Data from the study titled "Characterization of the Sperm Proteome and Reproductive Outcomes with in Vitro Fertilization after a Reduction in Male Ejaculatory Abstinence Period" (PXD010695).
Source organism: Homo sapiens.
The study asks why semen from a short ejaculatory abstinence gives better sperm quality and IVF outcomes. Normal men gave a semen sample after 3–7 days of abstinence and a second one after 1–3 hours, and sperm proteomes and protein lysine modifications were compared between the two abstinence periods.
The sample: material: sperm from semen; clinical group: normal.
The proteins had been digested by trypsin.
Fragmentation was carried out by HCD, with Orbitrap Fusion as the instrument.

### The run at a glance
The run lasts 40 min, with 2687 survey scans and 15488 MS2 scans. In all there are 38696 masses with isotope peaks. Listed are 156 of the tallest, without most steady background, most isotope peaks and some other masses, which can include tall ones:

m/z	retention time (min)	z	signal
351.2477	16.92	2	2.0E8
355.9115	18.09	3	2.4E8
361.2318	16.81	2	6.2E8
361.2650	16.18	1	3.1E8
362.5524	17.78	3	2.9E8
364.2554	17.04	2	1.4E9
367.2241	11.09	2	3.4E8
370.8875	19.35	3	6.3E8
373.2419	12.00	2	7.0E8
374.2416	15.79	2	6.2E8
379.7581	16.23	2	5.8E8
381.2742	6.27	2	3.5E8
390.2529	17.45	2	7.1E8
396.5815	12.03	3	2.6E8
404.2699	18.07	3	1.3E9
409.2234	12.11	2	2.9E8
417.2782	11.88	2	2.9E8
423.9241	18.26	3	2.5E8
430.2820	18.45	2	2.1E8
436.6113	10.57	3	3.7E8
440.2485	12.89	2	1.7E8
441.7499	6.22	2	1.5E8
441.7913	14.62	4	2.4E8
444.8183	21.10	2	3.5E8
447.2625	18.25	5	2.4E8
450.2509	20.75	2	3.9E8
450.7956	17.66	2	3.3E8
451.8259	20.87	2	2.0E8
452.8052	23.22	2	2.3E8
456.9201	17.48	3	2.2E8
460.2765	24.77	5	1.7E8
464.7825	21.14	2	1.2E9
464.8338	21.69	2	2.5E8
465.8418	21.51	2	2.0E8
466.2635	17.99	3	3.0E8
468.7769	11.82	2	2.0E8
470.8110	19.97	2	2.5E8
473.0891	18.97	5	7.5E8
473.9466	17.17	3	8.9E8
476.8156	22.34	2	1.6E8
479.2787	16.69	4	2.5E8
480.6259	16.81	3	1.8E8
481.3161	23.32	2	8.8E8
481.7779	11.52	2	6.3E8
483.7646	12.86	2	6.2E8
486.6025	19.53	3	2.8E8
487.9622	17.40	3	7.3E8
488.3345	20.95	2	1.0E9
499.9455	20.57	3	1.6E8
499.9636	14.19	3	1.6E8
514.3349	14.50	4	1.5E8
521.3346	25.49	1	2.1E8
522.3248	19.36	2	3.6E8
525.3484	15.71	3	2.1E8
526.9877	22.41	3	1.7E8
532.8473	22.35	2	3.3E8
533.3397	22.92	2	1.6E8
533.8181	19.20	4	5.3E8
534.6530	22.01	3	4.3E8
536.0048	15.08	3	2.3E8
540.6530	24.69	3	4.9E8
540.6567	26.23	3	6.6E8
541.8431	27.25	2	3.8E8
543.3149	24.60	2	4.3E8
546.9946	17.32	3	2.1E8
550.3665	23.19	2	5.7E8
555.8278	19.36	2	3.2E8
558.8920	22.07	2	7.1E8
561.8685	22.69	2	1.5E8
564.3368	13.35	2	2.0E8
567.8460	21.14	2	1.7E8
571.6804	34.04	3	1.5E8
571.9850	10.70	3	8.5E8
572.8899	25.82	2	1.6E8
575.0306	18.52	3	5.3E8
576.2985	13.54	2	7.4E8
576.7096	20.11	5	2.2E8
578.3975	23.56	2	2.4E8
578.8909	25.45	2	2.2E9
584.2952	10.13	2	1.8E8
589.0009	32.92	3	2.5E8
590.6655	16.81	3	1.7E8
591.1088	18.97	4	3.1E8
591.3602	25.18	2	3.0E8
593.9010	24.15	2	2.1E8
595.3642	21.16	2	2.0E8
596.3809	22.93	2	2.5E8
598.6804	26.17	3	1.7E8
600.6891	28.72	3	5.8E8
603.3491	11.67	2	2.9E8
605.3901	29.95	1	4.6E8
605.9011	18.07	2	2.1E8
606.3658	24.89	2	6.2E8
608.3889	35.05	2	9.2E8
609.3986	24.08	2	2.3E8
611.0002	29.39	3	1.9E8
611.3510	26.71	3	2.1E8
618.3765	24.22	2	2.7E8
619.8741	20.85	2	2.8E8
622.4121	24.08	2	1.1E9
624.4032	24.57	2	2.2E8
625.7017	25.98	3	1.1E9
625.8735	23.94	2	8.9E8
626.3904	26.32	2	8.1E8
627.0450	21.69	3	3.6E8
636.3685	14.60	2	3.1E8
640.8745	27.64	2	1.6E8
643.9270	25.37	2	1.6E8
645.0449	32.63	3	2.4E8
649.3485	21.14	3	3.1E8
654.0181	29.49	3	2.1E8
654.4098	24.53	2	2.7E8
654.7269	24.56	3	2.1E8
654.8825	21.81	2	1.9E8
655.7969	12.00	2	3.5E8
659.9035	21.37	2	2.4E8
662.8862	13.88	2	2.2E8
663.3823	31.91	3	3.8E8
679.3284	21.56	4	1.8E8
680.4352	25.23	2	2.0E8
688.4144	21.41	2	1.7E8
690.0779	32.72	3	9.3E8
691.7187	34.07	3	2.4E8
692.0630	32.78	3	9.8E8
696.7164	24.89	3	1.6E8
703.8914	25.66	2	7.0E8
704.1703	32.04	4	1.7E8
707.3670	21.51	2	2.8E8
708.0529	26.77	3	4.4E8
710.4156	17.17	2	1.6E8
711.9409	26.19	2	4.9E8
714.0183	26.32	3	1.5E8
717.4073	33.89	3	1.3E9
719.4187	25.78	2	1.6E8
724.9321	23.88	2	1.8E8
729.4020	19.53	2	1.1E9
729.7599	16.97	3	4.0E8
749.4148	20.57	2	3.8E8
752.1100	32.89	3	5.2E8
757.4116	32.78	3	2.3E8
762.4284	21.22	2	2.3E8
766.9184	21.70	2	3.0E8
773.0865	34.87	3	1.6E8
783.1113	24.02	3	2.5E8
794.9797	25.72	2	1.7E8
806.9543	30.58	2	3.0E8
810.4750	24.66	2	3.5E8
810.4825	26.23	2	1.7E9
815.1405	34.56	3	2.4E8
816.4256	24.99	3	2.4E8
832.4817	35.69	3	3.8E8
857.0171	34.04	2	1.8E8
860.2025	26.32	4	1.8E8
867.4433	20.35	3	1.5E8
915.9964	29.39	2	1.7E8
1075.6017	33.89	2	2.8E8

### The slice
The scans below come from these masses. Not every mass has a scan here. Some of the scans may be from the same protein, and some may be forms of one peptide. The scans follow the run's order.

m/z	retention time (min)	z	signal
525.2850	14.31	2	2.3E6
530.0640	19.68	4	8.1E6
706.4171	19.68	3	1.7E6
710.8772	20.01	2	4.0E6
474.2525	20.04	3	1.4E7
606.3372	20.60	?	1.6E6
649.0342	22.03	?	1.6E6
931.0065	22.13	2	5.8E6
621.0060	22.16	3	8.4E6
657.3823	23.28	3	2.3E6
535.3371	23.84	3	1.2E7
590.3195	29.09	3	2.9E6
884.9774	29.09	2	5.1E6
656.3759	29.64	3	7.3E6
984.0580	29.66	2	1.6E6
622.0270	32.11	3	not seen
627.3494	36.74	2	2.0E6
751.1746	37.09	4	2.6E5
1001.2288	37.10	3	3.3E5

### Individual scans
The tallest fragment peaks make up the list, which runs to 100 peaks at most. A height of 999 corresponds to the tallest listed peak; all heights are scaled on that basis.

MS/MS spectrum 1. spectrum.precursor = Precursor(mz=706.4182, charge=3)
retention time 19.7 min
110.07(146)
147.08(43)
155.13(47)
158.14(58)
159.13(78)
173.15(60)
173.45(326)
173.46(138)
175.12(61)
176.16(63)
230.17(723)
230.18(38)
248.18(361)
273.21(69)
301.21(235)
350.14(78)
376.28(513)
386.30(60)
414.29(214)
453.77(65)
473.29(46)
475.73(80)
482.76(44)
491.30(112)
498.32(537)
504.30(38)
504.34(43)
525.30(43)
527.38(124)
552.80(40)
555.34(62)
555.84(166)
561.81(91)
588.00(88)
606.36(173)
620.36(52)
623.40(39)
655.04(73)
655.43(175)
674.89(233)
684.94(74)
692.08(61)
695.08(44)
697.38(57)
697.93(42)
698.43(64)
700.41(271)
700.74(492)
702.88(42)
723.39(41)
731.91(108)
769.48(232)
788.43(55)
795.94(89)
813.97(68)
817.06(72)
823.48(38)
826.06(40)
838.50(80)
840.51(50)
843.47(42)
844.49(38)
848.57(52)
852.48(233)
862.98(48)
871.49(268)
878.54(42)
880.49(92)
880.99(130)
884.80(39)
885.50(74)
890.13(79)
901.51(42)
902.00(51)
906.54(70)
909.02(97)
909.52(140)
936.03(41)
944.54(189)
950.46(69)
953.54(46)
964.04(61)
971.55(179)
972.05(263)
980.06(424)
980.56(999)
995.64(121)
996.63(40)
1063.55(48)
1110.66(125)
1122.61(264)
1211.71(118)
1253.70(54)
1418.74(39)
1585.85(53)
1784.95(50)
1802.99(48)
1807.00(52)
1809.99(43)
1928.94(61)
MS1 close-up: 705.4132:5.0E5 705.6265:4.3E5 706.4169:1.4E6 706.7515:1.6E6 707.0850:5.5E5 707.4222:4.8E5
Fragment assignments:
110.07: imm(H)
230.17: whole tag
273.21: a1
301.21: b1
376.28: y1
386.30: a2
414.29: b2
453.77: b6 2+
473.29: y2-H2O
491.30: y2
498.32: y4 2+
504.30: b7 2+
527.38: b3
552.80: b8-H2O 2+
555.84: y5 2+
561.81: b8 2+
606.36: y6 2+
620.36: internal DFK[TMT6plex]
655.43: b4
674.89: y7 2+
700.41: p-H2O 3+
700.74: p-NH3 3+
723.39: y8-NH3 2+
731.91: y8 2+
769.48: b5
795.94: y9 2+
813.97: b10 2+
843.47: y10-H2O 2+
848.57: y3
852.48: y10 2+
862.98: b11-NH3 2+
871.49: b11 2+
878.54: a6
906.54: b6
909.02: y11 2+
909.52: y11 2+ isotope
995.64: y4
1110.66: y5
1122.61: b8
1211.71: y6
Ranked matches:
1. [TMT6plex]-AILQNHTDFK[TMT6plex]DK[TMT6plex] (0.99)

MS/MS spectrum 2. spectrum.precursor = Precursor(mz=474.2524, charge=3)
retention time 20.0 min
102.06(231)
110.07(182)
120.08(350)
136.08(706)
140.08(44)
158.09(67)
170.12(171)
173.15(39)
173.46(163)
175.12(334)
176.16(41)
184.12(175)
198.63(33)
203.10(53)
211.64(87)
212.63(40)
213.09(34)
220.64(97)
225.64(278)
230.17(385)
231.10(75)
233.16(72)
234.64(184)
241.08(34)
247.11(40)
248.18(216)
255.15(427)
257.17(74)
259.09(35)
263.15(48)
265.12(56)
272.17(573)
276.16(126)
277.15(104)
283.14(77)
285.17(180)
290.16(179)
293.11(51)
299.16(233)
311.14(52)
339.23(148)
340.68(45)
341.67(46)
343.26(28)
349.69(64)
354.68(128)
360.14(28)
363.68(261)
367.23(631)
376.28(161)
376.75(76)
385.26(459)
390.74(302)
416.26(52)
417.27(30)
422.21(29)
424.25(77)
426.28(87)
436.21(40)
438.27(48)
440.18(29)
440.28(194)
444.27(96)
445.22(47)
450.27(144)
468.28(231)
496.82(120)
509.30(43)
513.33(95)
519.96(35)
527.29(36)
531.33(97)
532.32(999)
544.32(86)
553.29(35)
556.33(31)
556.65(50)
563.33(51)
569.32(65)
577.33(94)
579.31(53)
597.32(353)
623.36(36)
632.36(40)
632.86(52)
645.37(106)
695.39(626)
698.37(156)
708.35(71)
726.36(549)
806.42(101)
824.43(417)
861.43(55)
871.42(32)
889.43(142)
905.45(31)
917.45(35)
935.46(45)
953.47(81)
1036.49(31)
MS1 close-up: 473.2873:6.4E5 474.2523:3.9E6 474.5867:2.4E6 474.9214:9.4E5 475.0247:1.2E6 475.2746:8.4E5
Fragment assignments:
102.06: imm(E)
110.07: imm(H)
120.08: imm(F)
136.08: imm(Y)
158.09: y1-NH3
175.12: y1
184.12: b1 2+
203.10: internal TE-CO
213.09: internal TE-H2O
225.64: b2-H2O 2+
230.17: whole tag
231.10: internal TE
234.64: b2 2+
241.08: internal EE-H2O
255.15: y2-NH3
259.09: internal EE
265.12: internal EY-CO
272.17: y2
283.14: internal YF-CO
290.16: b3-H2O 2+
293.11: internal EY
299.16: b3 2+
311.14: internal YF
339.23: a1
354.68: b4-H2O 2+
360.14: internal TEE
363.68: b4 2+
367.23: b1
385.26: y3
436.21: b5-H2O 2+
440.18: internal EYF
440.28: a2
445.22: b5 2+
450.27: b2-H2O
468.28: b2
532.32: y4
569.32: a3
579.31: b3-H2O
597.32: b3
695.39: y5
698.37: a4
708.35: b4-H2O
726.36: b4
806.42: y6-H2O
824.43: y6
861.43: a5
871.42: b5-H2O
889.43: b5
935.46: y7-H2O
953.47: y7
1036.49: b6
Ranked matches:
1. [TMT6plex]-HTEEYFLPR (0.99)

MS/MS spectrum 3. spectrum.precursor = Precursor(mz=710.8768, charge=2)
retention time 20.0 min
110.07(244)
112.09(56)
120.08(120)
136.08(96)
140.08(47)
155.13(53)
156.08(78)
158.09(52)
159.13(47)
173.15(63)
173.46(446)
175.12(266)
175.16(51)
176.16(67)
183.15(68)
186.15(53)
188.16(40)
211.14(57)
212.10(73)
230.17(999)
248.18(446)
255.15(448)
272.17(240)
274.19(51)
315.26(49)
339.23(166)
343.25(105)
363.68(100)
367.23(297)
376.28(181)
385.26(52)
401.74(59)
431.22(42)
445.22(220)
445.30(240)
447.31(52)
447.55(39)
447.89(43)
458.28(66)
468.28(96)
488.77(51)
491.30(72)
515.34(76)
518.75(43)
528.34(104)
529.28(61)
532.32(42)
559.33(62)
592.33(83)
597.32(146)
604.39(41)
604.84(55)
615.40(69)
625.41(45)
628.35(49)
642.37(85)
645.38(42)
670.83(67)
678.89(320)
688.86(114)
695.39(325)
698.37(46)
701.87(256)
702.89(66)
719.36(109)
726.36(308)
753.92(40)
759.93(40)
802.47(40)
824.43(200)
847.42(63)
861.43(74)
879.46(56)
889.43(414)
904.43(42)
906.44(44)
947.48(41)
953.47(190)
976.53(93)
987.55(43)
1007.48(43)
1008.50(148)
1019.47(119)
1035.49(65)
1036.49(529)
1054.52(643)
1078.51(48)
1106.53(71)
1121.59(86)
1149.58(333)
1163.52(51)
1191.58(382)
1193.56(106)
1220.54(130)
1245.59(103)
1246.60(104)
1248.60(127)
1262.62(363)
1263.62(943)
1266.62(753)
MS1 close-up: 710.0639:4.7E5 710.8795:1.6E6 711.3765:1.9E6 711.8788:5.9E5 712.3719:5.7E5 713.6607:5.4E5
Same neutral mass as scan 2, in a different charge state and at about the same time. The peaks in common include scan 2's b6, y1, y2, y3, y4, y5, y6 and y7.
Fragment assignments:
110.07: imm(H)
112.09: imm(R-NH3)
120.08: imm(F)
136.08: imm(Y)
158.09: y1-NH3
175.12: y1
230.17: whole tag
255.15: y2-NH3
272.17: y2
339.23: a1
363.68: b4 2+
367.23: b1
385.26: y3
445.22: b5 2+
468.28: b2
518.75: b6 2+
532.32: y4
597.32: b3
695.39: y5
698.37: a4
701.87: p-H2O 2+
726.36: b4
824.43: y6
861.43: a5
889.43: b5
953.47: y7
1008.50: a6
1036.49: b6
1054.52: y8
1121.59: a7
1149.58: b7
Ranked matches:
1. [TMT6plex]-HTEEYFLPR (0.99)

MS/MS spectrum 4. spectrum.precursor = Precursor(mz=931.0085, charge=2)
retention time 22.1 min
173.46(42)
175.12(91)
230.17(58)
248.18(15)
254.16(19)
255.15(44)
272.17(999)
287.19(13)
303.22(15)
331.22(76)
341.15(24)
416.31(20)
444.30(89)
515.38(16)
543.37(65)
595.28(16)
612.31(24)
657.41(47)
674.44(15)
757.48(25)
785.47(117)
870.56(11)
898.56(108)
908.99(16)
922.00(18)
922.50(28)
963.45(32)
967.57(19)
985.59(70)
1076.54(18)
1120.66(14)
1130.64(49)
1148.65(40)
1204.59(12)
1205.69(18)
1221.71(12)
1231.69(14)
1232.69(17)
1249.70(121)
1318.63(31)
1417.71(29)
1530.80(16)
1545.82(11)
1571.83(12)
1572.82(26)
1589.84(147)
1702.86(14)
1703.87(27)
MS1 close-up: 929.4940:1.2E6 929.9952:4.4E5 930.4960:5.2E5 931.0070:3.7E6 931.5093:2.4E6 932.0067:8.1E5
Fragment assignments:
175.12: y1
230.17: whole tag
254.16: y2-H2O
255.15: y2-NH3
272.17: y2
303.22: a1
331.22: b1
341.15: internal PQD
416.31: a2
444.30: b2
515.38: a3
543.37: b3
595.28: y5-NH3
612.31: y5
657.41: b4
757.48: a5
785.47: b5
870.56: a6
898.56: b6
922.00: p-H2O 2+
922.50: p-NH3 2+
963.45: y8
967.57: b7-H2O
985.59: b7
1076.54: y9
1120.66: a8
1130.64: b8-H2O
1148.65: b8
1204.59: y10
1221.71: a9
1231.69: b9-H2O
1232.69: b9-H2O isotope
1249.70: b9
1318.63: y11
1417.71: y12
1530.80: y13
1571.83: b12-H2O
1572.82: b12-NH3
1589.84: b12
Ranked matches:
1. [TMT6plex]-TIVNQISYTPQDPR (0.99)

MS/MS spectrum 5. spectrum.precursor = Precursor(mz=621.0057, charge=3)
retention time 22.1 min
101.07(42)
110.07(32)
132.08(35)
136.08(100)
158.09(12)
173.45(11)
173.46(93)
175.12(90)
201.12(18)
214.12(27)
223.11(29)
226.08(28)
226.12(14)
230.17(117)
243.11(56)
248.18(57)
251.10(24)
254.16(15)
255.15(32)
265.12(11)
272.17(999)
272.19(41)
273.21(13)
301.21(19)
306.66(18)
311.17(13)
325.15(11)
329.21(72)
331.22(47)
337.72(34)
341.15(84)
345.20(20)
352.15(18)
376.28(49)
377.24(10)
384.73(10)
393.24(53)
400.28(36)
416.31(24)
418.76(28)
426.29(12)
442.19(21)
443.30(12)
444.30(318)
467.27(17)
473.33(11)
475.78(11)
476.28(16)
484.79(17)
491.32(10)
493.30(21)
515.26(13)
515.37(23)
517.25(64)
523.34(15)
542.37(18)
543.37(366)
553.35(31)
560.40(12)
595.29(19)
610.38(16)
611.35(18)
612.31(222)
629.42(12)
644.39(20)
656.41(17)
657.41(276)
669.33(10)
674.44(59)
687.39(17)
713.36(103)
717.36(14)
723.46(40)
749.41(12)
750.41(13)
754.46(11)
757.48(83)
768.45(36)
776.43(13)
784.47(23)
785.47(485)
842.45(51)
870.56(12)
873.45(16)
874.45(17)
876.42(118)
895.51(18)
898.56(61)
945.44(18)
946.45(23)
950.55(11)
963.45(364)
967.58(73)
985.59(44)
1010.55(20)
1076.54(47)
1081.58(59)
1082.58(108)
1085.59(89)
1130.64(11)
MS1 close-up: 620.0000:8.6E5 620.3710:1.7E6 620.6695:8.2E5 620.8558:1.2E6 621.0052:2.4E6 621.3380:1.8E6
The same neutral mass as scan 4, at another charge and at about the same time. Shared peaks include that scan's b5, b6, b7, y1, y2, y5, y8 and y9.
Fragment assignments:
101.07: imm(Q)
136.08: imm(Y)
158.09: y1-NH3
175.12: y1
201.12: internal IS
214.12: internal VN
223.11: internal SY-CO
226.12: internal PQ
230.17: whole tag
243.11: internal NQ
251.10: internal SY
254.16: y2-H2O
255.15: y2-NH3
265.12: internal YT
272.17: y2
306.66: y5 2+
331.22: b1
341.15: internal PQD
352.15: internal SYT
416.31: a2
426.29: b2-H2O
442.19: internal TPQD
444.30: b2
515.26: y4
515.37: a3
543.37: b3
595.29: y5-NH3
612.31: y5
629.42: a4
657.41: b4
713.36: y6
757.48: a5
768.45: b5-NH3
785.47: b5
870.56: a6
876.42: y7
898.56: b6
945.44: y8-H2O
963.45: y8
967.58: b7-H2O
985.59: b7
1076.54: y9
1130.64: b8-H2O
Ranked matches:
1. [TMT6plex]-TIVNQISYTPQDPR (0.99)

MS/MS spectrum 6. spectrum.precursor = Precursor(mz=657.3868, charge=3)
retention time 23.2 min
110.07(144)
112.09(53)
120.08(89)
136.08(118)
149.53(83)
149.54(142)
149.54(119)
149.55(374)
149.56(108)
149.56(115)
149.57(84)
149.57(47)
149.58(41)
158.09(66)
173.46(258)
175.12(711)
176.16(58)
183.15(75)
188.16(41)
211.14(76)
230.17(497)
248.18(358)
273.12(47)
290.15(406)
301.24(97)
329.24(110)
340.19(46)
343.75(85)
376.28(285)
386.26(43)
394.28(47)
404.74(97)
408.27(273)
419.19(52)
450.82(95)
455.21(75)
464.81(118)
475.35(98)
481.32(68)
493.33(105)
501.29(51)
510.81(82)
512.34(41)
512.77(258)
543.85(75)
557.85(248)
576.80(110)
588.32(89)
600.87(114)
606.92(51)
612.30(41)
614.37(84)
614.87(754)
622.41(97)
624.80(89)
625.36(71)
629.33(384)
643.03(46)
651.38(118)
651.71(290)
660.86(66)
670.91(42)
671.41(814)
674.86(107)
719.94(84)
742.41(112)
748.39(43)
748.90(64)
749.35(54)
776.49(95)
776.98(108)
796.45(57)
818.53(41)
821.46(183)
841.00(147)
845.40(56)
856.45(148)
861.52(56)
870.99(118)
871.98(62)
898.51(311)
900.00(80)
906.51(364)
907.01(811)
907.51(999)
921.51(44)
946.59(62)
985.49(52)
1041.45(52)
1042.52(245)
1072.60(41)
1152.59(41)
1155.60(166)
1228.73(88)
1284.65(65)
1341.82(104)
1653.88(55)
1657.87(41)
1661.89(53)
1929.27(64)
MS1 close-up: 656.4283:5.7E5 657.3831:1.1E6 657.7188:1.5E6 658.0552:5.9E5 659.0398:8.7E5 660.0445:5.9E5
Fragment assignments:
112.09: imm(R-NH3)
158.09: y1-NH3
175.12: y1
183.15: internal LP-CO
211.14: internal LP
230.17: whole tag
273.12: y2-NH3
290.15: y2
301.24: a1
329.24: b1
340.19: internal PIE
343.75: b2 2+
408.27: b3 2+
419.19: y3
455.21: internal PIED
464.81: b4 2+
493.33: b5 2+
557.85: b6 2+
612.30: y5-NH3
614.87: b7 2+
629.33: y5
651.38: p-H2O 3+
651.71: p-NH3 3+
671.41: b8 2+
719.94: b9 2+
742.41: y6
821.46: y12 2+
841.00: b11 2+
856.45: y7
898.51: b12 2+
985.49: y8
1042.52: y9
1155.60: y10
1228.73: b7
1284.65: y11
1341.82: b8
Ranked matches:
1. [TMT6plex]-VK[TMT6plex]ELGENLPIEDR (0.90)

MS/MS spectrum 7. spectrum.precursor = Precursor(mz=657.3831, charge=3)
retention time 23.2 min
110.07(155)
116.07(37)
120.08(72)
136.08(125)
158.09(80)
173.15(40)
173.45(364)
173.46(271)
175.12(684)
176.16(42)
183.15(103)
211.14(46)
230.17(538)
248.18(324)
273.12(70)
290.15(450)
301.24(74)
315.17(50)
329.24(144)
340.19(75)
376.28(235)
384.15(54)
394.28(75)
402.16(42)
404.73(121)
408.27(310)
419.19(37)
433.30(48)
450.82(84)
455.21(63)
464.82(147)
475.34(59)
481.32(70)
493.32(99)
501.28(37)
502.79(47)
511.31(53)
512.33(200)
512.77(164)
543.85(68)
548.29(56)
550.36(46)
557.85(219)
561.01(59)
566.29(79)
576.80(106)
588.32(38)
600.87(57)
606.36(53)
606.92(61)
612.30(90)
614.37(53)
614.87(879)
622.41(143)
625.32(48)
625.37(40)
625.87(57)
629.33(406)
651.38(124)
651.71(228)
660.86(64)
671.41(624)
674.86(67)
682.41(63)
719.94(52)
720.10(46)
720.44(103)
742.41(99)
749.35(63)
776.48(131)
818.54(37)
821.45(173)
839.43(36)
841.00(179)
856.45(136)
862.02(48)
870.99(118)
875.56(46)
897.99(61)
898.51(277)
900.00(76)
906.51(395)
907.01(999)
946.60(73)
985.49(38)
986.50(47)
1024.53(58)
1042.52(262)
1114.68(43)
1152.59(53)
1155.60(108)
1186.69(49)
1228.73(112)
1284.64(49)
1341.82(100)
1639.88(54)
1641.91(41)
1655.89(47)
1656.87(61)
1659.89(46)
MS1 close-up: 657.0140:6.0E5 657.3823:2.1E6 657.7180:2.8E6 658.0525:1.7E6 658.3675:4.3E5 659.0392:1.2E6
The same precursor as scan 6 and at about the same time. Shared peaks include scan 6's y5, y6, y7, y8, y9, y10, y11 and y12 2+.
Fragment assignments:
158.09: y1-NH3
175.12: y1
183.15: internal LP-CO
211.14: internal LP
230.17: whole tag
273.12: y2-NH3
290.15: y2
301.24: a1
315.17: y5 2+
329.24: b1
340.19: internal PIE
402.16: y3-NH3
408.27: b3 2+
419.19: y3
455.21: internal PIED
464.82: b4 2+
493.32: b5 2+
557.85: b6 2+
612.30: y5-NH3
614.87: b7 2+
629.33: y5
651.38: p-H2O 3+
651.71: p-NH3 3+
671.41: b8 2+
719.94: b9 2+
742.41: y6
776.48: b10 2+
821.45: y12 2+
839.43: y7-NH3
841.00: b11 2+
856.45: y7
898.51: b12 2+
985.49: y8
986.50: y8 isotope
1042.52: y9
1114.68: b6
1155.60: y10
1228.73: b7
1284.64: y11
1341.82: b8
1641.91: y12
Ranked matches:
1. [TMT6plex]-VK[TMT6plex]ELGENLPIEDR (0.99)

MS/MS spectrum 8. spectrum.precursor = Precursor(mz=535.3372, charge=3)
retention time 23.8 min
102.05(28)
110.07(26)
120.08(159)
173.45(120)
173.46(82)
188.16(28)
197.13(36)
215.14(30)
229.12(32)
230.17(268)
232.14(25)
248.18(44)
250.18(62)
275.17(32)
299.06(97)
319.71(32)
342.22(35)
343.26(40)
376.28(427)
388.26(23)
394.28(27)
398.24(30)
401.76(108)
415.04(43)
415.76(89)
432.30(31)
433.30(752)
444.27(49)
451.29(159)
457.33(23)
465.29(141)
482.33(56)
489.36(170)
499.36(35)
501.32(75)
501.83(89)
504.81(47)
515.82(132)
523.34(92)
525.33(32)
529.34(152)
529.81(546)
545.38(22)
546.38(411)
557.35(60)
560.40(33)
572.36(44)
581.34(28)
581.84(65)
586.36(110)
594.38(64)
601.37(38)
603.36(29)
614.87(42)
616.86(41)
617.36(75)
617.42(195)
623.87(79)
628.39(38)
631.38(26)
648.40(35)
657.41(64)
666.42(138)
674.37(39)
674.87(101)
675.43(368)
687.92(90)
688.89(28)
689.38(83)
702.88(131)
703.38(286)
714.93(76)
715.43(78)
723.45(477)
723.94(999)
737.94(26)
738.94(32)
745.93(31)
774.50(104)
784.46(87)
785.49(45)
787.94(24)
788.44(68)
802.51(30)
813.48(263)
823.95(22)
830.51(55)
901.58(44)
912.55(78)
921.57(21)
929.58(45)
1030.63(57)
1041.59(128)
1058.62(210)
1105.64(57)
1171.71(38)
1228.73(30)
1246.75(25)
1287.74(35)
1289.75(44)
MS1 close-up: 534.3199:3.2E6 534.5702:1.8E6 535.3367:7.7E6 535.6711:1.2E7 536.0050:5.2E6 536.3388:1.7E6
Fragment assignments:
102.05: imm(E)
120.08: imm(F)
229.12: internal VE
230.17: whole tag
250.18: b2 2+
342.22: b4 2+
343.26: b1
376.28: y1
415.76: b5 2+
433.30: y2
465.29: b6 2+
482.33: b2-NH3
499.36: b2
529.34: p-H2O 3+
529.81: b7 2+
546.38: y3
586.36: b8 2+
614.87: b9 2+
631.38: y9 2+
657.41: y4-H2O
666.42: b4-NH3
675.43: y4
774.50: y5
802.51: a5
813.48: b5-NH3
830.51: b5
901.58: a6
912.55: b6-NH3
921.57: y6
929.58: b6
1030.63: a7
1041.59: b7-NH3
1058.62: b7
1105.64: y8
1171.71: b8
1228.73: b9
Ranked matches:
1. [TMT6plex]-LRPSFVEIGK[TMT6plex] (0.99)

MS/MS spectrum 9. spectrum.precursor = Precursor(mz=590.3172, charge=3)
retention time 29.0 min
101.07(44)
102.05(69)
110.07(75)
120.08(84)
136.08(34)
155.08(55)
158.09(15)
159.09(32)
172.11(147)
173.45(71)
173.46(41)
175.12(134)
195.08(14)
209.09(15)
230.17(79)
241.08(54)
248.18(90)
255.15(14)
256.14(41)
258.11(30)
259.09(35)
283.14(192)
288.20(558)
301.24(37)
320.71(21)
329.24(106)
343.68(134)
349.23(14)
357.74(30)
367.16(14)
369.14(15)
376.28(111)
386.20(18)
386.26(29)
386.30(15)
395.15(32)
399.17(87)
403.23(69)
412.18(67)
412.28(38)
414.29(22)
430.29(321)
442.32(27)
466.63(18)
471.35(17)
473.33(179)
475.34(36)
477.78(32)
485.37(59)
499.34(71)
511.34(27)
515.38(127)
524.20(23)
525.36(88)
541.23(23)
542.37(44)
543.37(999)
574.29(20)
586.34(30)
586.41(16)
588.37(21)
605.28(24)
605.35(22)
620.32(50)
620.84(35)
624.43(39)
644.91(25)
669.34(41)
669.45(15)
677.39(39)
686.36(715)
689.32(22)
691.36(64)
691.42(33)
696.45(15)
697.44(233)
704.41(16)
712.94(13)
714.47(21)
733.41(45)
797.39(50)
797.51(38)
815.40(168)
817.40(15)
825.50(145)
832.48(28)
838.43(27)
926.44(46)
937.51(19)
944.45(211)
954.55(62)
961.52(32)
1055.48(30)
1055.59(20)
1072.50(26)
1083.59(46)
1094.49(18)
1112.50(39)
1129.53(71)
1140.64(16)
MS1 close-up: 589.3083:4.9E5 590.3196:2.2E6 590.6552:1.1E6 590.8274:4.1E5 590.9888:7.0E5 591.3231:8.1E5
Fragment assignments:
101.07: imm(Q)
102.05: imm(E)
155.08: internal PG
158.09: y1-NH3
159.09: imm(W)
175.12: y1
230.17: whole tag
241.08: internal EE-H2O
258.11: internal QE
259.09: internal EE
283.14: internal PGQ
288.20: y2
301.24: a1
329.24: b1
343.68: y5 2+
386.20: y3-NH3
399.17: internal PWD
403.23: y3
412.18: internal PGQE
412.28: b2-H2O
430.29: b2
515.38: a3
525.36: b3-H2O
541.23: internal PGQEE
543.37: b3
605.28: y10-NH3 2+
669.34: y5-NH3
669.45: a5
686.36: y5
697.44: b5
797.39: y6-H2O
797.51: a6
815.40: y6
825.50: b6
926.44: y7-H2O
937.51: b7-NH3
944.45: y7
954.55: b7
1055.48: y8-NH3
1055.59: a8
1072.50: y8
1083.59: b8
1112.50: y9-NH3
1129.53: y9
Ranked matches:
1. [TMT6plex]-VTLPGQEEPWDIR (0.99)

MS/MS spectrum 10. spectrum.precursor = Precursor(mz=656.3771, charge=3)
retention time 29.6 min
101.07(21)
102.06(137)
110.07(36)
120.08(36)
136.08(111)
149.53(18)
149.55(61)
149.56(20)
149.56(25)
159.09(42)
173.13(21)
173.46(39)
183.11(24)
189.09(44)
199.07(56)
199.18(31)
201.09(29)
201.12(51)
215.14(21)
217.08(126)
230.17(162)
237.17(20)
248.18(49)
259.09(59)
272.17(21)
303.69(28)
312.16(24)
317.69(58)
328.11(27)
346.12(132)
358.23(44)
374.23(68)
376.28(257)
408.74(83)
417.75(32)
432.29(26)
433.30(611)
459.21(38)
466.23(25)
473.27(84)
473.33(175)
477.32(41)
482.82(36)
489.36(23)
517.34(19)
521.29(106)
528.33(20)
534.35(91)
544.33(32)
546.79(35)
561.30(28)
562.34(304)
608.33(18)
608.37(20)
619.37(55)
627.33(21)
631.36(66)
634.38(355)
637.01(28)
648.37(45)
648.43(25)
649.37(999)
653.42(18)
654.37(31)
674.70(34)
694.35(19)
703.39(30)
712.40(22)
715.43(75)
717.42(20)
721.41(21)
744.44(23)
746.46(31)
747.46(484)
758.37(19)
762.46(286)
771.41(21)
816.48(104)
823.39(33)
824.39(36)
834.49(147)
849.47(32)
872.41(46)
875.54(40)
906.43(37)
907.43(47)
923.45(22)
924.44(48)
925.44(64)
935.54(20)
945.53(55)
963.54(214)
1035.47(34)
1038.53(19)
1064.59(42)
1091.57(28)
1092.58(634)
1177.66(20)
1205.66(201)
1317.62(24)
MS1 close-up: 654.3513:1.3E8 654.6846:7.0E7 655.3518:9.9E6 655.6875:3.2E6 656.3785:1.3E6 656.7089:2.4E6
Fragment assignments:
101.07: imm(Q)
102.06: imm(E)
136.08: imm(Y)
173.13: internal IS-CO
183.11: internal IS-H2O
189.09: internal SE-CO
199.07: internal SE-H2O
201.12: internal IS
217.08: internal SE
230.17: whole tag
259.09: internal EE
328.11: internal SEE-H2O
346.12: internal SEE
358.23: b1
376.28: y1
433.30: y2
459.21: internal ISEE
521.29: b2
544.33: y3-H2O
562.34: y3
631.36: y4-H2O
634.38: b3
649.37: y4
744.44: y5-H2O
747.46: b4
762.46: y5
816.48: b5-H2O
834.49: b5
875.54: y6
935.54: a6
945.53: b6-H2O
963.54: b6
1064.59: a7
1092.58: b7
1177.66: a8
1205.66: b8
Ranked matches:
1. [TMT6plex]-QYIISEELISEGK[TMT6plex] (0.99)

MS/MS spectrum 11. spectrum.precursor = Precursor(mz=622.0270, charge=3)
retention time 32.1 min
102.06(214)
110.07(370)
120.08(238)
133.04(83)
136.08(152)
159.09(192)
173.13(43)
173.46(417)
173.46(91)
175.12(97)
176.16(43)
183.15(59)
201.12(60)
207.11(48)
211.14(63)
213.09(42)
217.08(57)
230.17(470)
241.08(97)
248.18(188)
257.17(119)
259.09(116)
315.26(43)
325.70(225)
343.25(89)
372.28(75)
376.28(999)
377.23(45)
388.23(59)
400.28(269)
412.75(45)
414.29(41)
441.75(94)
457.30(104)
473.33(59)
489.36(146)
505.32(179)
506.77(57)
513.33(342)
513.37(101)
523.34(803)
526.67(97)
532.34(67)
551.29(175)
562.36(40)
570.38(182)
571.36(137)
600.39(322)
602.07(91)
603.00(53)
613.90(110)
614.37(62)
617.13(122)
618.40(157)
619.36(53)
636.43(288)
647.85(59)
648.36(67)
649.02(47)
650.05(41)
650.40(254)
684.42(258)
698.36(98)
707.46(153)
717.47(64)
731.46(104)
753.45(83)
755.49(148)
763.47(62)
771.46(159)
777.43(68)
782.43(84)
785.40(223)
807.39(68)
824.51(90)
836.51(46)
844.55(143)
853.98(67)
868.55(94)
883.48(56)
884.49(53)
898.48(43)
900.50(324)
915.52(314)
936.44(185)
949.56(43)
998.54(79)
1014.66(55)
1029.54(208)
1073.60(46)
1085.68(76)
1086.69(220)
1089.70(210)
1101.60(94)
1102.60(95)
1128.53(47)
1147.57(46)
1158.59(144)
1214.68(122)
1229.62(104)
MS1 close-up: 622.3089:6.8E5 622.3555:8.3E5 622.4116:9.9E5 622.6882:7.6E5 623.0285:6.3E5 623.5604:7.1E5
Fragment assignments:
110.07: imm(H)
133.04: imm(C(cam))
159.09: imm(W)
230.17: whole tag
257.17: y2 2+
315.26: a1
325.70: y3 2+
343.25: b1
376.28: y1
513.33: y2
571.36: b3
650.40: y3
755.49: b5
763.47: y4
915.52: b6
949.56: y5
1073.60: a7
1101.60: b7
1102.60: b7 isotope
1214.68: b8
Ranked matches:
1. [TMT6plex]-LLDIAC[Carbamidomethyl]WIHHK[TMT6plex] (0.99)
Likely also present: [TMT6plex]-INLNSEEEALFK[TMT6plex] (3+), giving b2 457.30, y2 523.34, b3 570.38, y3 636.43, b4 684.42, y4 707.46, b5 771.46, y5 836.51, b6 900.50, b7 1029.54, b9 1229.62

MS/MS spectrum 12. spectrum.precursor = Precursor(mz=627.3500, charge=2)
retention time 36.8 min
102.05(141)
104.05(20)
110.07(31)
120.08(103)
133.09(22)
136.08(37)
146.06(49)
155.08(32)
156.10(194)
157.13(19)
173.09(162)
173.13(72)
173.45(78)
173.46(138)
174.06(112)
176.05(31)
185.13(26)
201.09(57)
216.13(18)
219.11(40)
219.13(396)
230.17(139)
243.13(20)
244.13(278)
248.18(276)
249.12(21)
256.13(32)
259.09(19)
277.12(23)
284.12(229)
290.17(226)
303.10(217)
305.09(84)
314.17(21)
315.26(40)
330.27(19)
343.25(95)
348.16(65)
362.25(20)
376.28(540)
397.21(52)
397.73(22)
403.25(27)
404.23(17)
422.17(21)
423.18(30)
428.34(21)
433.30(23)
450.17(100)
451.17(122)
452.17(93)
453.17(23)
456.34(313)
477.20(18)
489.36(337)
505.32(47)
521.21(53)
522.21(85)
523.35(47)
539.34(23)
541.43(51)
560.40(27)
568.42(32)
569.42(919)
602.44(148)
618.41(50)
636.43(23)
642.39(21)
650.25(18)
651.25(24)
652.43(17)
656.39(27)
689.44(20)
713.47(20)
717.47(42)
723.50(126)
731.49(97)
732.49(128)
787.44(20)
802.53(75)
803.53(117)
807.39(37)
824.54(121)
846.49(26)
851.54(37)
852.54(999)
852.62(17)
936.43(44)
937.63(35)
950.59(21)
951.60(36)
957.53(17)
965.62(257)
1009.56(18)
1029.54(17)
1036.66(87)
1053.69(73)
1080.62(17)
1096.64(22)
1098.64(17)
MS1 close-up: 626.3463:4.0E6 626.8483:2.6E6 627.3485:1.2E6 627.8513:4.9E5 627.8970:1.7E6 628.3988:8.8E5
Fragment assignments: no ion series assigned
Ranked matches: unknown

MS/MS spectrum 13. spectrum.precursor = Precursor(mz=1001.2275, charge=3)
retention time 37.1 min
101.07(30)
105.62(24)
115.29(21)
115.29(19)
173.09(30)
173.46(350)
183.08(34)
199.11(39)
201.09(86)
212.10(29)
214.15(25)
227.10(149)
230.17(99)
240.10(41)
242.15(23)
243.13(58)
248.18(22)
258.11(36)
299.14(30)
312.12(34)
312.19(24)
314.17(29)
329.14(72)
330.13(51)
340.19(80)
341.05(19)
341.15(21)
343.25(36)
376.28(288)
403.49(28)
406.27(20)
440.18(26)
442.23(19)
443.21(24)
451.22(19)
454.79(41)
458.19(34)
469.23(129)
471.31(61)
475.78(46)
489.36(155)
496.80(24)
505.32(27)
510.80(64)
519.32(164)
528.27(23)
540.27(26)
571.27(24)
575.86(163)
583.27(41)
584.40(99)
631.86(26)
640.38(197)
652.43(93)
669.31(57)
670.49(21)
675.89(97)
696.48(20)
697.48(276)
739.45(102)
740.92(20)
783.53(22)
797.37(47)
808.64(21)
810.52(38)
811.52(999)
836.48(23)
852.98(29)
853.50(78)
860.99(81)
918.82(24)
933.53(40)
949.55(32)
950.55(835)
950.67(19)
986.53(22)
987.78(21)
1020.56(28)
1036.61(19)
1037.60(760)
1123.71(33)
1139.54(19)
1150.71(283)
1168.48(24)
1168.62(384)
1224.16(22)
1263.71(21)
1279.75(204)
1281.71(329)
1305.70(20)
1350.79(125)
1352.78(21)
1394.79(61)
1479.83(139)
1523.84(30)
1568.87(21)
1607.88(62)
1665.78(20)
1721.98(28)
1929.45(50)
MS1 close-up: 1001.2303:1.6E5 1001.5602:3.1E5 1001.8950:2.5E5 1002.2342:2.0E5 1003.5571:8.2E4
Fragment assignments:
101.07: imm(Q)
173.09: internal EA-CO
183.08: internal EA-H2O
199.11: internal PE-CO
201.09: internal EA
212.10: internal NP
214.15: internal QL-CO
227.10: internal PE
230.17: whole tag
240.10: internal EQ-H2O
242.15: internal QL
243.13: internal EI
258.11: internal EQ
299.14: internal SPN
312.12: internal EAE-H2O
314.17: internal IEA
329.14: internal AEQ
330.13: internal EAE
340.19: internal PEI
341.15: internal NPE
343.25: b1
376.28: y1
442.23: internal AEQI
443.21: internal EIEA
458.19: internal EAEQ
469.23: internal PEIE
471.31: b2
475.78: y6 2+
489.36: y2
540.27: internal PEIEA
584.40: b3
652.43: y3
669.31: internal PEIEAE
697.48: b4
739.45: y4
783.53: a5
811.52: b5
836.48: y5-NH3
853.50: y5
933.53: y6-NH3
950.55: y6
1020.56: y7-NH3
1150.71: b8
1168.62: y8
1279.75: b9
1281.71: y9
1350.79: b10
1394.79: y10
1479.83: b11
1607.88: b12
Ranked matches:
1. [TMT6plex]-LQLLNPEIEAEQILMSPNSYIK[TMT6plex] (0.99)

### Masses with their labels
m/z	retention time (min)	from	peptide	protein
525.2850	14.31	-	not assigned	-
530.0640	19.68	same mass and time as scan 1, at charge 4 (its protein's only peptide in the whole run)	[TMT6plex]-AILQNHTDFK[TMT6plex]DK[TMT6plex]	CARM1 (rests on one peptide)
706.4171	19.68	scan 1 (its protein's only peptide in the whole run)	[TMT6plex]-AILQNHTDFK[TMT6plex]DK[TMT6plex]	CARM1 (rests on one peptide)
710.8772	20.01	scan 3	[TMT6plex]-HTEEYFLPR	NADSYN1
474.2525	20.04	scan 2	[TMT6plex]-HTEEYFLPR	NADSYN1
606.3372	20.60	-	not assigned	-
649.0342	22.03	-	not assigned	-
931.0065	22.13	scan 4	[TMT6plex]-TIVNQISYTPQDPR	NADSYN1
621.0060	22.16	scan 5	[TMT6plex]-TIVNQISYTPQDPR	NADSYN1
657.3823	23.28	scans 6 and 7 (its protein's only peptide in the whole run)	[TMT6plex]-VK[TMT6plex]ELGENLPIEDR	PPP2R1B (rests on one peptide)
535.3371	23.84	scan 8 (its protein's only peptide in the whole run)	[TMT6plex]-LRPSFVEIGK[TMT6plex]	TESK2 (rests on one peptide)
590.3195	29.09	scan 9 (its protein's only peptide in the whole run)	[TMT6plex]-VTLPGQEEPWDIR	URM1 (rests on one peptide)
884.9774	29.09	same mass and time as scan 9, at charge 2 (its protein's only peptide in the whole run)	[TMT6plex]-VTLPGQEEPWDIR	URM1 (rests on one peptide)
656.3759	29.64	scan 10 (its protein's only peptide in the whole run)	[TMT6plex]-QYIISEELISEGK[TMT6plex]	NUDT5 (rests on one peptide)
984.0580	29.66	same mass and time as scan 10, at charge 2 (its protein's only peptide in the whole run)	[TMT6plex]-QYIISEELISEGK[TMT6plex]	NUDT5 (rests on one peptide)
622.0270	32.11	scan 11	[TMT6plex]-LLDIAC[Carbamidomethyl]WIHHK[TMT6plex]	CTSD
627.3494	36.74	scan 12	not assigned	-
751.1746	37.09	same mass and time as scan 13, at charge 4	[TMT6plex]-LQLLNPEIEAEQILMSPNSYIK[TMT6plex]	NUP210
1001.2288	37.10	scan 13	[TMT6plex]-LQLLNPEIEAEQILMSPNSYIK[TMT6plex]	NUP210

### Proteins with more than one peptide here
- Scans 2, 3, 4 and 5: 2 peptides of Glutamine-dependent NAD(+) synthetase (NADSYN1, Q6IA69). These scans cover residues 137-145 and 393-406 of its 706 residues.